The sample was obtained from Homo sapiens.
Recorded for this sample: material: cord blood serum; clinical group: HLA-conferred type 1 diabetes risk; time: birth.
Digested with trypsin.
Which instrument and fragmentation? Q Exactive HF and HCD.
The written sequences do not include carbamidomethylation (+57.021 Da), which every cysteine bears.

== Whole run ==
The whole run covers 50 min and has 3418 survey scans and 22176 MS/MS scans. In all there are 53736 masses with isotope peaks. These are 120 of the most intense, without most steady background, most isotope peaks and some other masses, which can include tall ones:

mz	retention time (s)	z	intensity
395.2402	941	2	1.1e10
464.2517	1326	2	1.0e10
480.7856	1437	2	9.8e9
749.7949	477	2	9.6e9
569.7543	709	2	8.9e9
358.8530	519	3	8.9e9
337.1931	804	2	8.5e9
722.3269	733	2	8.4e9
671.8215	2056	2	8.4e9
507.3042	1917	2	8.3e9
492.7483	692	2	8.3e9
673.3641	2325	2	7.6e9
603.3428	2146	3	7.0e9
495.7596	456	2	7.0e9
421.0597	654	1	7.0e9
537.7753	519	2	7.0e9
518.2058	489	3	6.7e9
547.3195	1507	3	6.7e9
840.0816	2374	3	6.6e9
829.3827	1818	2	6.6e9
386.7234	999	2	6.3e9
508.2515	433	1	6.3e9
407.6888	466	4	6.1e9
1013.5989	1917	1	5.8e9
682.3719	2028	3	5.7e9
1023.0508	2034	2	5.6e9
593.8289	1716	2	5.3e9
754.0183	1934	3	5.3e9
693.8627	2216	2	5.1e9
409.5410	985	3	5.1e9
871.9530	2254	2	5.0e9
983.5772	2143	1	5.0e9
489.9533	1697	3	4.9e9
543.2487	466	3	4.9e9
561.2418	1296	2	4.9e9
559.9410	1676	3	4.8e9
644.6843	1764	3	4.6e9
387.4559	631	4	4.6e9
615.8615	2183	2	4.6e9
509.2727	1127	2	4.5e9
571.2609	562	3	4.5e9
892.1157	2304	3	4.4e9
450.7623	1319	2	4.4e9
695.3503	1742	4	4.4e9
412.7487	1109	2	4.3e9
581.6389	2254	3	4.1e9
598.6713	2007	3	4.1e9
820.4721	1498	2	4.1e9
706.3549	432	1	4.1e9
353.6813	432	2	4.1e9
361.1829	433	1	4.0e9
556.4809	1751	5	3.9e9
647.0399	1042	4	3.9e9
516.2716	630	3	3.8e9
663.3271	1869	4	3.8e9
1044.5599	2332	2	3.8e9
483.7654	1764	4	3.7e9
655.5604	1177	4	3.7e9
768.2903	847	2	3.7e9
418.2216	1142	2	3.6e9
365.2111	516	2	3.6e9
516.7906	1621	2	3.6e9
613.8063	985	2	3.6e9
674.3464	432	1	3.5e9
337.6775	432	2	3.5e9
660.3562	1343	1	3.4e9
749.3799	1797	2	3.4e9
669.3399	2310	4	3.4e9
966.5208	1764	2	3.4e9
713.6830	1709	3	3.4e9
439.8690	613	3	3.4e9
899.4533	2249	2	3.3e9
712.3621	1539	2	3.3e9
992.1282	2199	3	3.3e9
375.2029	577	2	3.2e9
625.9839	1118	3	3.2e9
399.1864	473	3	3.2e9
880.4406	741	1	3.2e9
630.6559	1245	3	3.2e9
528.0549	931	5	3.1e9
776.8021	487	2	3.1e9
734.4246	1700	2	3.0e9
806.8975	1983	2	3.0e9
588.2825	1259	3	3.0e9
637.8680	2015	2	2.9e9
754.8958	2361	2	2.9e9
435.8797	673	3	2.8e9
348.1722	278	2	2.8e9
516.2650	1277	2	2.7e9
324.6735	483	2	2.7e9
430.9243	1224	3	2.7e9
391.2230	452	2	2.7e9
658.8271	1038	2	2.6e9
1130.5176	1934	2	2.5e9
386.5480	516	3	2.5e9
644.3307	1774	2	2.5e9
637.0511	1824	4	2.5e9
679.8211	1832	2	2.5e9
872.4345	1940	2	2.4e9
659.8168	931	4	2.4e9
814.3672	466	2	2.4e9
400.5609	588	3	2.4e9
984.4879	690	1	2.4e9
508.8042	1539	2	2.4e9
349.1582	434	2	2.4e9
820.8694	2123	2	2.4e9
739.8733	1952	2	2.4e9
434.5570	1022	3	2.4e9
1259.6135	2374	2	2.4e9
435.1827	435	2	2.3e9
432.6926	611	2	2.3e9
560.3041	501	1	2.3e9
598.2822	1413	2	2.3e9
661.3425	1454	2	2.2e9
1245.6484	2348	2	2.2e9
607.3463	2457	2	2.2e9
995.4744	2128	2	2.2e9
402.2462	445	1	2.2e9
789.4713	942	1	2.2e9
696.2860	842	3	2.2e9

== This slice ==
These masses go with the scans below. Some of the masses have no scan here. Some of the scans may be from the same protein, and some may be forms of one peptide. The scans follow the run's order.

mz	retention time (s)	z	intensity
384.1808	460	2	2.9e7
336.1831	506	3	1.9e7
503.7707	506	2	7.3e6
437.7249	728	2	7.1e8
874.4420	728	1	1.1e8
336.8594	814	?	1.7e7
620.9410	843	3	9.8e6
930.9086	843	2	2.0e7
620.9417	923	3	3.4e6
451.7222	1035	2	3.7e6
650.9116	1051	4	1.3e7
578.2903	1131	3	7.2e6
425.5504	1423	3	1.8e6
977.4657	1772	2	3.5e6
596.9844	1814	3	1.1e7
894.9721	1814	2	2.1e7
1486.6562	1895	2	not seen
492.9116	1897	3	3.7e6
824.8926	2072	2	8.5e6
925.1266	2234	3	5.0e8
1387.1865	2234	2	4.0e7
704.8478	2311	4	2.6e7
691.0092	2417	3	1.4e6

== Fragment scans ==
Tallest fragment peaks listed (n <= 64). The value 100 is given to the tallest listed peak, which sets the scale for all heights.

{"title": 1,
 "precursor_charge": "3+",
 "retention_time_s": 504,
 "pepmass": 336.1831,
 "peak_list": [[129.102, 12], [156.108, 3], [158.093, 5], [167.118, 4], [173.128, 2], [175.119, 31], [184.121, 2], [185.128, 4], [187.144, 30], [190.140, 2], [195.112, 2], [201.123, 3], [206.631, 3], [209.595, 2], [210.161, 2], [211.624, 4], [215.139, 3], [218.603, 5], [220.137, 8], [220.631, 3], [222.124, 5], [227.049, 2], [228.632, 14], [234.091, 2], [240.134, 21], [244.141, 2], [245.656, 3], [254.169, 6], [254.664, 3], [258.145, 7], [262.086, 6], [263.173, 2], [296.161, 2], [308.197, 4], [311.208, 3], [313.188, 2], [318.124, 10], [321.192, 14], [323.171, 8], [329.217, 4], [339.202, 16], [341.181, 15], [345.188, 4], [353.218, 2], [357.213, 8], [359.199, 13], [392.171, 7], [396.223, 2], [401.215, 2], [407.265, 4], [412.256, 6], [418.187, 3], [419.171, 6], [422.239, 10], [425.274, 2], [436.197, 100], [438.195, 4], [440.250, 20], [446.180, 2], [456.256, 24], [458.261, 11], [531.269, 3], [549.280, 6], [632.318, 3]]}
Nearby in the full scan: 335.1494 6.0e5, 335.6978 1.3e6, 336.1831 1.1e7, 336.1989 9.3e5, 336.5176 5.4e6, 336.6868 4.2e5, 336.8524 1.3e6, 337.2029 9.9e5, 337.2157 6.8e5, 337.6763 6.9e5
Possible identities:
- EKVTITCR (0.99)
Source protein: Immunoglobulin kappa variable 6D-21 (IGKV6D-21, A0A0A0MT36) (or a close relative)
Annotated peaks: {"y1-NH3": 158.09, "int. VT-CO": 173.13, "y1": 175.12, "int. TI-CO": 187.14, "int. VT": 201.12, "y3-H2O²⁺": 209.60, "int. TI": 215.14, "y3²⁺": 218.60, "b4-H2O²⁺": 220.63, "int. TC-CO": 234.09, "b2-H2O": 240.13, "b2": 258.15, "int. TC": 262.09, "y2-NH3": 318.12, "a3": 329.22, "b3-H2O": 339.20, "b3": 357.21, "y3-H2O": 418.19, "y3-NH3": 419.17, "y3": 436.20, "b4-H2O": 440.25, "b4": 458.26, "y4-H2O": 531.27, "y4": 549.28, "y5-H2O": 632.32}

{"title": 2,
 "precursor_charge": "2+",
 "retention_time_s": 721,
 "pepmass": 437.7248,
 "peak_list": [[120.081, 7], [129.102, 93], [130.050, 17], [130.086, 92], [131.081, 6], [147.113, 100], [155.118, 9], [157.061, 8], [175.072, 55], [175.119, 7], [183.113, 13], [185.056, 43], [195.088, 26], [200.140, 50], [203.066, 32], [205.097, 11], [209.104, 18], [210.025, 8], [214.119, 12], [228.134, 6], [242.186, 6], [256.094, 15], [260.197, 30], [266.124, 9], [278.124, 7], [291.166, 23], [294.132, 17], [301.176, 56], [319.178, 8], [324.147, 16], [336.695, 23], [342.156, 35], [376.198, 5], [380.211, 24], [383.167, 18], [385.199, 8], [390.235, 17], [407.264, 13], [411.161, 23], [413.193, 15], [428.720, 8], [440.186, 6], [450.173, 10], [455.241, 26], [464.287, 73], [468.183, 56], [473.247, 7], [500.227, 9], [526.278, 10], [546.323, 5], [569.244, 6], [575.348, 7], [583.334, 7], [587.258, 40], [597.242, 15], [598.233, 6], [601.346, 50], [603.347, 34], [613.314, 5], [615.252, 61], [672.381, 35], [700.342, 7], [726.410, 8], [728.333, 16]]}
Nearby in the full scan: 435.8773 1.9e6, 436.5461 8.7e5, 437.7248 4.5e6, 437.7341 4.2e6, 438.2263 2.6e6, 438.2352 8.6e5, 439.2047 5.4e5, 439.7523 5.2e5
Possible identities:
- DSAHGFLK (0.99)
Source protein: Serotransferrin (TF, P02787)
Annotated peaks: {"immonium F": 120.08, "y1-H2O": 129.10, "y1-NH3": 130.09, "y1": 147.11, "a2": 175.07, "b2-H2O": 185.06, "int. HG": 195.09, "b2": 203.07, "int. GF": 205.10, "int. AH": 209.10, "y2-H2O": 242.19, "b3-H2O": 256.09, "y2": 260.20, "int. AHG": 266.12, "y5²⁺": 301.18, "y6²⁺": 336.70, "int. HGF": 342.16, "y7²⁺": 380.21, "a4": 383.17, "y3-NH3": 390.24, "y3": 407.26, "b4": 411.16, "int. AHGF": 413.19, "p-H2O²⁺": 428.72, "a5": 440.19, "b5-H2O": 450.17, "int. HGFL": 455.24, "y4": 464.29, "b5": 468.18, "a6": 587.26, "b6-H2O": 597.24, "y5": 601.35, "b6": 615.25, "y6": 672.38, "a7": 700.34, "b7": 728.33}

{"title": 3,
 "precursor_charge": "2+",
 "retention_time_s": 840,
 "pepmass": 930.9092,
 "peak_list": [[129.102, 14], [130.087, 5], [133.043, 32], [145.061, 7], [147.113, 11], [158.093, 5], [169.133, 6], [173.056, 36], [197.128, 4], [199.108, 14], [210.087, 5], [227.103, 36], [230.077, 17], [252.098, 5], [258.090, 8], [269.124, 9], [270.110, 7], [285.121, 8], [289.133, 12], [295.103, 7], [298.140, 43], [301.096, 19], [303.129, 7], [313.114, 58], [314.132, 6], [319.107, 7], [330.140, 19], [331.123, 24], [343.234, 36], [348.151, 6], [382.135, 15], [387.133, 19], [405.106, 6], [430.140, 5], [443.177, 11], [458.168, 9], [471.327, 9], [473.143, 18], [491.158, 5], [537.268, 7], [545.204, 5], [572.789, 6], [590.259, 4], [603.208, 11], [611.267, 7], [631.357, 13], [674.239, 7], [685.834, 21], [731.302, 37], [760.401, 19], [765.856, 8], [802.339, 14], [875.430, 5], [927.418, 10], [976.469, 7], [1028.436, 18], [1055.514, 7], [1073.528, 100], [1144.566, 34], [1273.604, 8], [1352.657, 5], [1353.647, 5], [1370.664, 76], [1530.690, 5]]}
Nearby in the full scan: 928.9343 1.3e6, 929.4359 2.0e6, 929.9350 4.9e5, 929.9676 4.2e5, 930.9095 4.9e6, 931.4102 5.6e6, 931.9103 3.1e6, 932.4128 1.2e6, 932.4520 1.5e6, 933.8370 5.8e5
Possible identities:
- (carb)-EGTCPEAPTDECKPVK (0.90)
Source protein: Serotransferrin (TF, P02787)
Annotated peaks: {"y1-H2O": 129.10, "y1-NH3": 130.09, "immonium C(cam)": 133.04, "a1": 145.06, "y1": 147.11, "int. PV-CO": 169.13, "b1": 173.06, "int. PV": 197.13, "int. PT": 199.11, "int. PE": 227.10, "b2": 230.08, "int. CP": 258.09, "int. CK": 289.13, "int. PEA": 298.14, "int. GTC-H2O": 301.10, "a3": 303.13, "b3-H2O": 313.11, "int. PTD": 314.13, "int. GTC": 319.11, "b3": 331.12, "y3": 343.23, "int. CPE": 387.13, "int. DEC": 405.11, "int. PTDE": 443.18, "int. CPEA": 458.17, "y4": 471.33, "b4-H2O": 473.14, "b4": 491.16, "y9²⁺": 537.27, "y10²⁺": 572.79, "int. PTDEC": 603.21, "int. PEAPTD": 611.27, "y5": 631.36, "y12²⁺": 685.83, "int. PTDECK": 731.30, "y6": 760.40, "y13²⁺": 765.86, "y7": 875.43, "y8": 976.47, "y9-H2O": 1055.51, "y9": 1073.53, "y10": 1144.57, "y11": 1273.60, "y12-H2O": 1352.66, "y12-NH3": 1353.65, "y12": 1370.66, "y13": 1530.69}

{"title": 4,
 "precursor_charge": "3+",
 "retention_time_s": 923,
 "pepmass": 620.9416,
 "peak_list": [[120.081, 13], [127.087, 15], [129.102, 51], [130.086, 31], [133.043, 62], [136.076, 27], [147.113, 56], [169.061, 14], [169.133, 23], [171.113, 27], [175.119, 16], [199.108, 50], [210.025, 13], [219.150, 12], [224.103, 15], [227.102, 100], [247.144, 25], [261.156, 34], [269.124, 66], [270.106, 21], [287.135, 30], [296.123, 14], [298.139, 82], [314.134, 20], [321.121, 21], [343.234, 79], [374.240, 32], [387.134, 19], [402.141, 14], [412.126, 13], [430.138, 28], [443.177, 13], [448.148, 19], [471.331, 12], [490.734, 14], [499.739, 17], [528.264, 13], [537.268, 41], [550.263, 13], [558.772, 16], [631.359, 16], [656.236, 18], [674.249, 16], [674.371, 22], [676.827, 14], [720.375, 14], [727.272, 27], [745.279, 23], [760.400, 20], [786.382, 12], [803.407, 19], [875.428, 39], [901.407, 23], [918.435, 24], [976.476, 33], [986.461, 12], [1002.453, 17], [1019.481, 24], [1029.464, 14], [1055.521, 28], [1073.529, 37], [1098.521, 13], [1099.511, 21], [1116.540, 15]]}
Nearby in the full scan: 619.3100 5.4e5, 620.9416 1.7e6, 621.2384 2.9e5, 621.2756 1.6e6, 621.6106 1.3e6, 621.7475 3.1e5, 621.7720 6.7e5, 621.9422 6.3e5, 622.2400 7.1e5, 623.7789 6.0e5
Possible identities:
- EGTCPEAPTDECK(carb)PVK (0.85)
Source protein: Serotransferrin (TF, P02787)
Annotated peaks: {"y1-H2O": 129.10, "y1-NH3": 130.09, "immonium C(cam)": 133.04, "y1": 147.11, "b2-H2O": 169.06, "b3-H2O": 270.11, "int. PTD-H2O": 296.12, "int. PEA": 298.14, "int. PTD": 314.13, "y3": 343.23, "int. CPE": 387.13, "b4-H2O": 430.14, "int. PTDE": 443.18, "b4": 448.15, "int. CK(carb)PV": 528.26, "y9-NH3²⁺": 550.26, "y9²⁺": 558.77, "b6-H2O": 656.24, "b6": 674.25, "y5": 674.37, "b7-H2O": 727.27, "b7": 745.28, "y6-NH3": 786.38, "y6": 803.41, "y7-NH3": 901.41, "y7": 918.44, "y8-NH3": 1002.45, "y8": 1019.48, "y9-H2O": 1098.52, "y9-NH3": 1099.51, "y9": 1116.54}

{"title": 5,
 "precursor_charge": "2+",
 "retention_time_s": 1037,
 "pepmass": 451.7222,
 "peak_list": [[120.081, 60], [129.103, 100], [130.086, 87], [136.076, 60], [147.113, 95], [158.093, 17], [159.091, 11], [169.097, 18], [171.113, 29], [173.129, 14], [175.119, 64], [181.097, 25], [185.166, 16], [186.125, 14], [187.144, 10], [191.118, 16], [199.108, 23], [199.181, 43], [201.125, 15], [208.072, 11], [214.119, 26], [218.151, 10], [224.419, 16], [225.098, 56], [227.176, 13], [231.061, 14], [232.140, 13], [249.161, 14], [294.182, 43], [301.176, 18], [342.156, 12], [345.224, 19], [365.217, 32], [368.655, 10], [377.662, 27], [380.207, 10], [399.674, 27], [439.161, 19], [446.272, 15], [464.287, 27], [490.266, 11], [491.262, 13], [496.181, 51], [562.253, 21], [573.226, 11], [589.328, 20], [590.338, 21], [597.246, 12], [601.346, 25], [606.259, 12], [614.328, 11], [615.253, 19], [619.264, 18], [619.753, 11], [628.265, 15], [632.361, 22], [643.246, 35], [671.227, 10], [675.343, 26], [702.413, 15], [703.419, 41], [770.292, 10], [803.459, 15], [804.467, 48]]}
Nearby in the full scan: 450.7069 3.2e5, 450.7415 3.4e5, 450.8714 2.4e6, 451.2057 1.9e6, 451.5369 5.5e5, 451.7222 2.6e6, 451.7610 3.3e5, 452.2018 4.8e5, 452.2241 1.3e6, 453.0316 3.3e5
Possible identities:
- DS(fo)AHGFLK (0.45)
- (fo)-DSAHGFLK (0.40)
The fragments leave the site open.
Source protein: Serotransferrin (TF, P02787)
Annotated peaks (top candidate): {"immonium F": 120.08, "y1-H2O": 129.10, "y1-NH3": 130.09, "y1": 147.11, "b2": 231.06, "y5²⁺": 301.18, "int. HGF": 342.16, "b4": 439.16, "y4": 464.29, "b5": 496.18, "y5": 601.35, "a6": 615.25, "b6": 643.25}

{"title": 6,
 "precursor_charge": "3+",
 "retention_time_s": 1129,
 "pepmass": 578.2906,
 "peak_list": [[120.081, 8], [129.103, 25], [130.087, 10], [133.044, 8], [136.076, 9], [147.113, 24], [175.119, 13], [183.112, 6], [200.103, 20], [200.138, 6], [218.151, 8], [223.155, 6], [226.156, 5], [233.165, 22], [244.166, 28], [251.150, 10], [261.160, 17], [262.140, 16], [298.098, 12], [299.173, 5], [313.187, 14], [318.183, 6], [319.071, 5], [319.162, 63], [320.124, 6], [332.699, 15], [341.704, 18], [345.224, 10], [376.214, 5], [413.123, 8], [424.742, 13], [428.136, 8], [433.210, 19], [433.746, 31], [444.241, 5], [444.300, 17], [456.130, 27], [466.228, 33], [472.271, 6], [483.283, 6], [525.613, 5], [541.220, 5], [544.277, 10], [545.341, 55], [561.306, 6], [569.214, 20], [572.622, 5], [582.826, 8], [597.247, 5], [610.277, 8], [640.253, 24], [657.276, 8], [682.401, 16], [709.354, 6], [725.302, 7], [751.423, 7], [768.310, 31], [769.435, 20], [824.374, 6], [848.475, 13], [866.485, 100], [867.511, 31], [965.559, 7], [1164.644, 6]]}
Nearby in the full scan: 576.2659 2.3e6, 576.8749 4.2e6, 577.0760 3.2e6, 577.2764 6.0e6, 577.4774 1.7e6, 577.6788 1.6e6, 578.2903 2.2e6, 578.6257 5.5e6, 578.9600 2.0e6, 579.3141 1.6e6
Possible identities:
- (carb)-DCHLAQVPSHTVVAR (0.90)
Source protein: Serotransferrin (TF, P02787)
Annotated peaks: {"immonium C(cam)": 133.04, "y1": 175.12, "int. AQ": 200.10, "int. HL-CO": 223.16, "int. HL": 251.15, "int. CH": 298.10, "int. AQV": 299.17, "int. LAQ": 313.19, "b2": 319.07, "y6-H2O²⁺": 332.70, "y6²⁺": 341.70, "y3": 345.22, "y7-H2O²⁺": 376.21, "y8-H2O²⁺": 424.74, "a3": 428.14, "y8²⁺": 433.75, "b3": 456.13, "y13³⁺": 472.27, "y9²⁺": 483.28, "y14³⁺": 525.61, "a4": 541.22, "y5": 545.34, "b4": 569.21, "y11²⁺": 582.83, "b5": 640.25, "y6": 682.40, "y7-H2O": 751.42, "b6": 768.31, "y7": 769.44, "y8-H2O": 848.48, "y8": 866.49, "y9": 965.56, "y11": 1164.64}

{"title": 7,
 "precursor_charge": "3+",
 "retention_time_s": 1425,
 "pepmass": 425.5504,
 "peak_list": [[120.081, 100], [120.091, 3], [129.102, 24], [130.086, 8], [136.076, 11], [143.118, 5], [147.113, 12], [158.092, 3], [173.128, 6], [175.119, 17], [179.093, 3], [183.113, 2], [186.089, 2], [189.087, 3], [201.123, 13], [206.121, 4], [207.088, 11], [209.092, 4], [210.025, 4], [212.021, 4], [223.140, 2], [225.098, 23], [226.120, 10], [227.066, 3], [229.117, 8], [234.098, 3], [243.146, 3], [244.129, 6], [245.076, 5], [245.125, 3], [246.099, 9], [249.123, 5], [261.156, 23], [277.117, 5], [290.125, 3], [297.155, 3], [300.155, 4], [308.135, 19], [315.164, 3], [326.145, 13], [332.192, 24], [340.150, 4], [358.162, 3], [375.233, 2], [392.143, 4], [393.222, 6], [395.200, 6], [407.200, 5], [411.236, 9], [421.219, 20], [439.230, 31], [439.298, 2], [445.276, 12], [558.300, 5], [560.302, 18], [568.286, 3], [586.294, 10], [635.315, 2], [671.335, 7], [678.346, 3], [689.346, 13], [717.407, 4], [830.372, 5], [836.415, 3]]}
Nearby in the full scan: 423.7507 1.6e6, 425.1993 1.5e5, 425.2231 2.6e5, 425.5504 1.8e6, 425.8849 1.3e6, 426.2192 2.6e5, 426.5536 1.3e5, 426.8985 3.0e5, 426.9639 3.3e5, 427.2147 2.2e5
Possible identities:
- HSTIFEN(deam)LANK (0.99)
Source protein: Serotransferrin (TF, P02787)
Annotated peaks: {"immonium F": 120.08, "y1-H2O": 129.10, "y1-NH3": 130.09, "y1": 147.11, "int. AN-CO": 158.09, "int. AN": 186.09, "int. ST": 189.09, "int. N(deam)L-CO": 201.12, "b2-H2O": 207.09, "y4²⁺": 223.14, "b2": 225.10, "int. EN(deam)-H2O": 227.07, "int. N(deam)L": 229.12, "y2-H2O": 243.15, "y2-NH3": 244.13, "int. EN(deam)": 245.08, "int. FE-CO": 249.12, "y2": 261.16, "int. FE": 277.12, "int. N(deam)LA": 300.16, "b3-H2O": 308.14, "y3-NH3": 315.16, "b3": 326.15, "y3": 332.19, "int. EN(deam)L-H2O": 340.15, "int. EN(deam)L": 358.16, "int. FEN(deam)": 392.14, "a4": 411.24, "b4-H2O": 421.22, "b4": 439.23, "y4": 445.28, "a5": 558.30, "y5": 560.30, "b5-H2O": 568.29, "b5": 586.29, "y6-H2O": 671.34, "y6": 689.35, "b7": 830.37, "y7": 836.42}

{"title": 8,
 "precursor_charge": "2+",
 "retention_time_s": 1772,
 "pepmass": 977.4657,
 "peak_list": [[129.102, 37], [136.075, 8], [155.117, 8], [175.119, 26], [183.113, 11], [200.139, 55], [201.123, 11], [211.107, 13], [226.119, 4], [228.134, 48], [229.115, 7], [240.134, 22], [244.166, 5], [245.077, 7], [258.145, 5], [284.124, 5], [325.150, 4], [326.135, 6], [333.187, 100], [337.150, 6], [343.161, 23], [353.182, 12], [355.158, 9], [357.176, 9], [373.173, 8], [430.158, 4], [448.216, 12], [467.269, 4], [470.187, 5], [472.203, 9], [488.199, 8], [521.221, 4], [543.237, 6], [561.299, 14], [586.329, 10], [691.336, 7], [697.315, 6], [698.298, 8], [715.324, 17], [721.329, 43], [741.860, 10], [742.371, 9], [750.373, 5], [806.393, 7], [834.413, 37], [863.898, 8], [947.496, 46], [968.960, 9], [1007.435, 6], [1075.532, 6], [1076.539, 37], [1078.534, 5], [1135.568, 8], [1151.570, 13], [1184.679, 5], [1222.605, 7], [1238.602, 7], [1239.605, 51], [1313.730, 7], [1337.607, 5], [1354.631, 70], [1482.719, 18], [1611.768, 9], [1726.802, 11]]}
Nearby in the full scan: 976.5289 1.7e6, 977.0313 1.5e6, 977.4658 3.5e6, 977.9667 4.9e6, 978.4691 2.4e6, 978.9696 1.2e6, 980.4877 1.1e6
Possible identities:
- NLN(deam)EKDYELLCLDGTR (0.99)
Source protein: Serotransferrin (TF, P02787)
Annotated peaks: {"immonium Y": 136.08, "y1": 175.12, "a2": 200.14, "b2-NH3": 211.11, "b2": 228.13, "int. EK-H2O": 240.13, "int. N(deam)E": 245.08, "int. EK": 258.15, "b3-H2O": 325.15, "b3-NH3": 326.14, "y3": 333.19, "b3": 343.16, "int. N(deam)EK-H2O": 355.16, "int. N(deam)EK": 373.17, "y4": 448.22, "b4": 472.20, "int. N(deam)EKD": 488.20, "int. DYEL": 521.22, "y5": 561.30, "b11²⁺": 697.32, "b6-NH3": 698.30, "b6": 715.32, "y6": 721.33, "y12²⁺": 741.86, "y13²⁺": 806.39, "y7": 834.41, "y14²⁺": 863.90, "y8": 947.50, "p-NH3²⁺": 968.96, "b8": 1007.44, "y9": 1076.54, "y10": 1239.61, "y11-NH3": 1337.61, "y11": 1354.63, "y12": 1482.72, "y13": 1611.77, "y14": 1726.80}

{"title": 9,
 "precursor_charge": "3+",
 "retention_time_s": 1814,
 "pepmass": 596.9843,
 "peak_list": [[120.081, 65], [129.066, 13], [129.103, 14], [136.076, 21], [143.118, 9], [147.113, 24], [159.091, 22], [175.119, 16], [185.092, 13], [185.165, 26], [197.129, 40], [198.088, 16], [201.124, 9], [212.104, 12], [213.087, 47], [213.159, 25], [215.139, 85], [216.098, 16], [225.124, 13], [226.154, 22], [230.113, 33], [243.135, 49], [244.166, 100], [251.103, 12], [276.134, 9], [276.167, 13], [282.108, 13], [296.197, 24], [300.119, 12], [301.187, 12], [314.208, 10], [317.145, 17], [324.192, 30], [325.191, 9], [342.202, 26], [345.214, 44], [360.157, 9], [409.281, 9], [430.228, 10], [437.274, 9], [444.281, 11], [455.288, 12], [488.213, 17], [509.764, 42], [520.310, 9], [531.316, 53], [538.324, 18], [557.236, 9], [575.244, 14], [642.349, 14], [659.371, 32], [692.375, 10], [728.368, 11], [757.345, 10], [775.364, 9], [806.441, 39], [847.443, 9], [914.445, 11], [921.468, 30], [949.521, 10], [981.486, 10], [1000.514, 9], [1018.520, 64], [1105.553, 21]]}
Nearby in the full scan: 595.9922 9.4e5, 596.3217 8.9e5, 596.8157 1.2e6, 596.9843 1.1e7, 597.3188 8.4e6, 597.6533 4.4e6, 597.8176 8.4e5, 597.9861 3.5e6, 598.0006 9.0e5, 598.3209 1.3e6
Possible identities:
- EIVLTQSPDFQSVTPK (0.99)
Source protein: Immunoglobulin kappa variable 6D-21 (IGKV6D-21, A0A0A0MT36) (or a close relative)
Annotated peaks: {"immonium F": 120.08, "y1-H2O": 129.10, "y1": 147.11, "int. SP": 185.09, "int. IV-CO": 185.17, "int. QS-H2O": 198.09, "int. VT": 201.12, "int. TQ-H2O": 212.10, "int. PD": 213.09, "int. IV": 213.16, "a2": 215.14, "int. QS": 216.10, "b2-H2O": 225.12, "y2-H2O": 226.15, "int. TQ": 230.11, "b2": 243.14, "y2": 244.17, "int. FQ": 276.13, "int. SPD-H2O": 282.11, "int. SPD": 300.12, "a3": 314.21, "int. TQS": 317.15, "b3-H2O": 324.19, "b3": 342.20, "y3": 345.21, "int. PDF": 360.16, "int. LTQS": 430.23, "b4-H2O": 437.27, "y4": 444.28, "b4": 455.29, "int. PDFQ": 488.21, "y9²⁺": 509.76, "y5": 531.32, "b5-H2O": 538.32, "int. PDFQS": 575.24, "y6-NH3": 642.35, "y6": 659.37, "y7": 806.44, "y8": 921.47, "y9-H2O": 1000.51, "y9": 1018.52, "y10": 1105.55}

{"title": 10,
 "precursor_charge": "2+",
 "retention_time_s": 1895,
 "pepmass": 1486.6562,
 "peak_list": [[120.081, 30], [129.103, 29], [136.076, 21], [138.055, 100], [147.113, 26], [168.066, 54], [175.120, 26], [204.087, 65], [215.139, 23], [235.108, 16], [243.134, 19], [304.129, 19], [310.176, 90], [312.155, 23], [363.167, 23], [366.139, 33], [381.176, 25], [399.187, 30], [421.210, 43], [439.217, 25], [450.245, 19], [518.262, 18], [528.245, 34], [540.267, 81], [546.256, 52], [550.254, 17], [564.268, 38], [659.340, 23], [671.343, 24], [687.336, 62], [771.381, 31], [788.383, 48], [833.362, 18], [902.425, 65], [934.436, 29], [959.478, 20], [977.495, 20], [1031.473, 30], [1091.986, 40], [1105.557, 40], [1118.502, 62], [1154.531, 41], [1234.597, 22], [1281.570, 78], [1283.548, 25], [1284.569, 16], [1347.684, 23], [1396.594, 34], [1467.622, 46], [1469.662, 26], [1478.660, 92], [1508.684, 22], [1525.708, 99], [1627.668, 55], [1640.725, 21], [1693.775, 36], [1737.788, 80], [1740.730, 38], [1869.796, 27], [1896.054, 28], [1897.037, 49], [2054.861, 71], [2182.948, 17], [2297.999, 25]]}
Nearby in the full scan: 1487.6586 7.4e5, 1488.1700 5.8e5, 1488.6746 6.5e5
Possible identities:
- LCMGSGLNLCEPN(deam)NKEGYYGYTGAFR (0.90)
Source protein: Serotransferrin (TF, P02787)
Annotated peaks: {"immonium F": 120.08, "immonium Y": 136.08, "y1": 175.12, "y4": 450.25, "y7": 771.38, "b8": 833.36, "y8": 934.44, "y19-H2O²⁺": 1118.50, "y10": 1154.53, "y11": 1283.55, "y23²⁺": 1284.57, "y13-NH3": 1508.68, "y13": 1525.71, "y14": 1640.73, "y15": 1737.79}

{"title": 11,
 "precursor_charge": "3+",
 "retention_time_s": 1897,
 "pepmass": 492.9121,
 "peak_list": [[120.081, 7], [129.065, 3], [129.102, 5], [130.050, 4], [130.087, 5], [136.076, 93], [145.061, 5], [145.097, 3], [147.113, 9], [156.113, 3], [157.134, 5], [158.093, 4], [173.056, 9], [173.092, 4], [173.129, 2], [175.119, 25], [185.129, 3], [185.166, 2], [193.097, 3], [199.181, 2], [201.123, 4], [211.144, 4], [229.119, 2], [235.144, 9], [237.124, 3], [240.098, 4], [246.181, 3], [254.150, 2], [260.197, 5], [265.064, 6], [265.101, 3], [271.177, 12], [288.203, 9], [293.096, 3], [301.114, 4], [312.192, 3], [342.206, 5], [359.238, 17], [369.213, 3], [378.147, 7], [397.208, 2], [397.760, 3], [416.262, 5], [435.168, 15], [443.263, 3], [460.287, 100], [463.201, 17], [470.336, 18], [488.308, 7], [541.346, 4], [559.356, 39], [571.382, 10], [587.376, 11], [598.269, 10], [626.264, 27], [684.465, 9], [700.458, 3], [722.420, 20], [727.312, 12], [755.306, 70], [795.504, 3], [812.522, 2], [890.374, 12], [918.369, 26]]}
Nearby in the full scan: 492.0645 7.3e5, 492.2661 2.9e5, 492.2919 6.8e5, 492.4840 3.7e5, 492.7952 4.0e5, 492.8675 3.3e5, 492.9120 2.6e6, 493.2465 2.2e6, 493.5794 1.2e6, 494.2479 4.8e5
Possible identities: no confident match

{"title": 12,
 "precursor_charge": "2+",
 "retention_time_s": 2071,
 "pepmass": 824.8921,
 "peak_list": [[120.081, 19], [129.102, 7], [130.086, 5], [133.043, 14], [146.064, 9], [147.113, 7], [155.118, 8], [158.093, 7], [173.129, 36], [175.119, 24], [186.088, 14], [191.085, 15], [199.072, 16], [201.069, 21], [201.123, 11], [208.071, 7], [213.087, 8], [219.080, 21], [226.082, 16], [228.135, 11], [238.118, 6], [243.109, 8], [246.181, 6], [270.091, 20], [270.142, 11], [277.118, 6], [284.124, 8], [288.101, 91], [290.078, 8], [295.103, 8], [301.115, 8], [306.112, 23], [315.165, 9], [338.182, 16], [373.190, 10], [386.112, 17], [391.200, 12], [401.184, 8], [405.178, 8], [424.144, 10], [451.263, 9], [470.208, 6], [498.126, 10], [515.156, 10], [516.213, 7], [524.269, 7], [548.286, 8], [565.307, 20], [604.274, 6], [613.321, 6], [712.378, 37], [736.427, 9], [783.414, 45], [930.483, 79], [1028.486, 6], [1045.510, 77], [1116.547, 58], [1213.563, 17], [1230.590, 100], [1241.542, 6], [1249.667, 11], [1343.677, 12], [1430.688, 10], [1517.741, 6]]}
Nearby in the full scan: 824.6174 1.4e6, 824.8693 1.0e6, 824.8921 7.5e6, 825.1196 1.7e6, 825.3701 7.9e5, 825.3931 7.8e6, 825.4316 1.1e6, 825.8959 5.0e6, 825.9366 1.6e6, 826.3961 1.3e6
Possible identities:
- MSSINADFAFNLYR (0.99)
Source protein: Thyroxine-binding globulin (SERPINA7, P05543)
Annotated peaks: {"immonium F": 120.08, "y1-NH3": 158.09, "int. SI-CO": 173.13, "y1": 175.12, "int. NA": 186.09, "a2": 191.09, "b2-H2O": 201.07, "int. SI": 201.12, "b2": 219.08, "int. IN": 228.14, "b3-H2O": 288.10, "int. NAD": 301.12, "b3": 306.11, "int. SIN": 315.17, "y2": 338.18, "int. NLY": 391.20, "b4-H2O": 401.18, "int. ADFA": 405.18, "y3": 451.26, "b5-NH3": 516.21, "y4-NH3": 548.29, "y4": 565.31, "b6": 604.27, "y5": 712.38, "y6": 783.41, "y7": 930.48, "y8-NH3": 1028.49, "y8": 1045.51, "y9": 1116.55, "y10-NH3": 1213.56, "y10": 1230.59, "y11": 1343.68, "y13": 1517.74}

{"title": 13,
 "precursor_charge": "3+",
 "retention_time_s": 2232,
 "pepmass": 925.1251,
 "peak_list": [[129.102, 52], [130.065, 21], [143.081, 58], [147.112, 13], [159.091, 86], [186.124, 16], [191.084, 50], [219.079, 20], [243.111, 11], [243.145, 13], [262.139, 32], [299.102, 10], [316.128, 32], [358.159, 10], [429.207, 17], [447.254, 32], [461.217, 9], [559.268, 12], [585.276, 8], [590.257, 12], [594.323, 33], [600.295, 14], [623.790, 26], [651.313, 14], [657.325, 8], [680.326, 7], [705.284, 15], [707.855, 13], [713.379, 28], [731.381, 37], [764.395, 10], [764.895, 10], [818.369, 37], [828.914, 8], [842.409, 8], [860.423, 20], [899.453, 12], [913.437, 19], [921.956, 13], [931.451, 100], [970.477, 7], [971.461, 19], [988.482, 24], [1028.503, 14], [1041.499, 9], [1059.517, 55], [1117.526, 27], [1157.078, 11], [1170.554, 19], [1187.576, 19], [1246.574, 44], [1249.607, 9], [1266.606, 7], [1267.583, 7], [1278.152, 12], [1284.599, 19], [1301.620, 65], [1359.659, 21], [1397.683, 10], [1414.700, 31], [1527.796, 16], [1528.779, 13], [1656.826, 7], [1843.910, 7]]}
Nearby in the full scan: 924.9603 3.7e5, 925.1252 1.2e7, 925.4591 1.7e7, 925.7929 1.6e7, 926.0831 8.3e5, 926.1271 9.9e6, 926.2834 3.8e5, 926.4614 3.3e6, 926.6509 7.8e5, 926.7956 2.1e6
Possible identities:
- SMGGKEDLIWELLNQAQEHFGKDK (0.99)
Source protein: Serotransferrin (TF, P02787)
Annotated peaks: {"y1-H2O": 129.10, "y1": 147.11, "immonium W": 159.09, "int. GK": 186.12, "a2": 191.08, "b2": 219.08, "int. GGK": 243.15, "y2": 262.14, "int. WE": 316.13, "int. EDL": 358.16, "y4": 447.25, "b5": 461.22, "b10²⁺": 559.27, "b6": 590.26, "y5": 594.32, "b11²⁺": 623.79, "y11²⁺": 651.31, "b12²⁺": 680.33, "b7": 705.28, "y12²⁺": 707.86, "y6": 731.38, "y13²⁺": 764.40, "y13²⁺ isotope": 764.90, "b8": 818.37, "y14²⁺": 828.91, "y7-H2O": 842.41, "y7": 860.42, "b9-H2O": 913.44, "y15²⁺": 921.96, "b9": 931.45, "y8-H2O": 970.48, "y8-NH3": 971.46, "y8": 988.48, "y9-H2O": 1041.50, "y9": 1059.52, "b10": 1117.53, "y19²⁺": 1157.08, "y10-NH3": 1170.55, "y10": 1187.58, "b11": 1246.57, "y22²⁺": 1278.15, "y11-NH3": 1284.60, "y11": 1301.62, "b12": 1359.66, "y12-NH3": 1397.68, "y12": 1414.70, "y13": 1527.80, "y14": 1656.83}

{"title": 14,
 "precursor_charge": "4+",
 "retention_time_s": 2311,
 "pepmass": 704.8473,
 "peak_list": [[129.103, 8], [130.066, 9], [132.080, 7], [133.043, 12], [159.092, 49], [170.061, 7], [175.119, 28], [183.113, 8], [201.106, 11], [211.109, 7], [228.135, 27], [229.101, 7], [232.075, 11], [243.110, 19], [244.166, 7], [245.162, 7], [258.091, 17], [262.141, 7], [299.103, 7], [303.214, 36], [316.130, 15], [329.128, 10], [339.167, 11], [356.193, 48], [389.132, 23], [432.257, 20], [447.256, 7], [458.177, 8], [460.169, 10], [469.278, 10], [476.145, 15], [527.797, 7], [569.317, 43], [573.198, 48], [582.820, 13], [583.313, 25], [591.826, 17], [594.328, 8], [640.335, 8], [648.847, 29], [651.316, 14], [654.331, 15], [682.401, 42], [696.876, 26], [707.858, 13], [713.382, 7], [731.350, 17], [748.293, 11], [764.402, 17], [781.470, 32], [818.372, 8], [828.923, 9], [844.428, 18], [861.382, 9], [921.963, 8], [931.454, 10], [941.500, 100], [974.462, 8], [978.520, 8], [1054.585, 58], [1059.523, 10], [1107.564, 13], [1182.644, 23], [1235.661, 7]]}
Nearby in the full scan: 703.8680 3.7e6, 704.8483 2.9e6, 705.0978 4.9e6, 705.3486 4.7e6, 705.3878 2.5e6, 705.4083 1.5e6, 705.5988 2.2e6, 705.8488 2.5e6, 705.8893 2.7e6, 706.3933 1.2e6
Possible identities:
- (carb)-SMGGKEDLIWELLNQAQEHFGKDK (0.20)
- SMGGK(carb)EDLIWELLNQAQEHFGKDK (0.15)
The fragments leave the site open.
Source protein: Serotransferrin (TF, P02787), if the peptide is right
Annotated peaks (top candidate): {"y1-H2O": 129.10, "immonium W": 159.09, "y2": 262.14, "y4": 447.26, "y5": 594.33, "y11²⁺": 651.32, "y12²⁺": 707.86, "y6-H2O": 713.38, "b7": 748.29, "y13²⁺": 764.40, "y14²⁺": 828.92, "b8": 861.38, "y15²⁺": 921.96, "b9": 974.46, "y9": 1059.52}

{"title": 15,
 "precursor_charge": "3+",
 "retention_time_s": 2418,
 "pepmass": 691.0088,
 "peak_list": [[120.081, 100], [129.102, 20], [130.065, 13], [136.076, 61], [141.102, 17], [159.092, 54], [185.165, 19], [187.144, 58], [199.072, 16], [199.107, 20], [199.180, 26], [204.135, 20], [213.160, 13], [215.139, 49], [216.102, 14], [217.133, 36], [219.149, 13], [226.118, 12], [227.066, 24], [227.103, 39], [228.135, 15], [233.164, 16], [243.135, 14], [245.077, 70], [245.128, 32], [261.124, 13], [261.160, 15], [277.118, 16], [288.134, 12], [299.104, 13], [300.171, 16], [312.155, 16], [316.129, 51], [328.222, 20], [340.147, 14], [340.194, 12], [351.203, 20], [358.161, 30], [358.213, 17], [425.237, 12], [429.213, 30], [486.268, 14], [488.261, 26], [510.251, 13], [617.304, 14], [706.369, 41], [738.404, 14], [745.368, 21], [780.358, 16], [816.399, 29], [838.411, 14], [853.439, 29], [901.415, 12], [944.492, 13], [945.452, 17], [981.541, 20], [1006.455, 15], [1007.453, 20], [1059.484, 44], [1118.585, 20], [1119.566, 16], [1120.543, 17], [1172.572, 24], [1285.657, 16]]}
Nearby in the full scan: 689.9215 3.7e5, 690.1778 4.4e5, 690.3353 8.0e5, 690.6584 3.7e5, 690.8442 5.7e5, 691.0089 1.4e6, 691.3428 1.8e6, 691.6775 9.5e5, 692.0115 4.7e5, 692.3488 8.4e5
Possible identities:
- EDLIWELLNQ(deam)AQEHFGK (0.75)
- EDLIWELLN(deam)QAQEHFGK (0.25)
The fragments leave the site open.
Source protein: Serotransferrin (TF, P02787)
Annotated peaks (top candidate): {"immonium F": 120.08, "y1-H2O": 129.10, "immonium W": 159.09, "y2": 204.14, "b2-H2O": 227.07, "b2": 245.08, "y3": 351.20, "b3": 358.16, "int. IWE": 429.21, "y4": 488.26, "y5": 617.30, "y6": 745.37, "y7": 816.40, "y8": 945.45, "y9": 1059.48, "y10": 1172.57, "y11": 1285.66}

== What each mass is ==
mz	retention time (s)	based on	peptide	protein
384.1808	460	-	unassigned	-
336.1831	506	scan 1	EKVTITCR	IGKV6D-21 (or a close relative)
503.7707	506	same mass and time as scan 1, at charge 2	EKVTITCR	IGKV6D-21 (or a close relative)
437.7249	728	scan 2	DSAHGFLK	TF
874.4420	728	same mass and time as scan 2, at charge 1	DSAHGFLK	TF
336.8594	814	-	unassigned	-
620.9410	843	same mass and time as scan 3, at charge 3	(carb)-EGTCPEAPTDECKPVK	TF
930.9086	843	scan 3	(carb)-EGTCPEAPTDECKPVK	TF
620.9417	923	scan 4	EGTCPEAPTDECK(carb)PVK	TF
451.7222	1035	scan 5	DS(fo)AHGFLK (site uncertain)	TF
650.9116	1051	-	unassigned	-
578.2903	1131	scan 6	(carb)-DCHLAQVPSHTVVAR	TF
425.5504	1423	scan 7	HSTIFEN(deam)LANK	TF
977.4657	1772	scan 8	NLN(deam)EKDYELLCLDGTR	TF
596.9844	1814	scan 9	EIVLTQSPDFQSVTPK	IGKV6D-21 (or a close relative)
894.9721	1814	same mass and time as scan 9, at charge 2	EIVLTQSPDFQSVTPK	IGKV6D-21 (or a close relative)
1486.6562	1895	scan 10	LCMGSGLNLCEPN(deam)NKEGYYGYTGAFR	TF
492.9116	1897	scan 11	unassigned	-
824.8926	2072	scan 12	MSSINADFAFNLYR	SERPINA7
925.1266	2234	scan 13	SMGGKEDLIWELLNQAQEHFGKDK	TF
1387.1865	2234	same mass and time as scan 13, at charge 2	SMGGKEDLIWELLNQAQEHFGKDK	TF
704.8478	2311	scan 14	(carb)-SMGGKEDLIWELLNQAQEHFGKDK (only a guess)	TF, if the peptide is right
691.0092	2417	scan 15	EDLIWELLNQ(deam)AQEHFGK (site uncertain)	TF

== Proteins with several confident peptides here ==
- Scans 1 and 9: 2 peptides of Immunoglobulin kappa variable 6D-21 (IGKV6D-21, A0A0A0MT36). These scans cover residues 20-43 of its 114 residues. Each could also come from a close relative.
- Scans 2, 3, 4, 5, 6, 7, 8, 10, 13 and 15: 8 peptides of Serotransferrin (TF, P02787). These scans cover residues 226-236, 259-297, 316-323, 347-362, 516-541 and 572-587 of its 698 residues. Scan 14 may belong here too.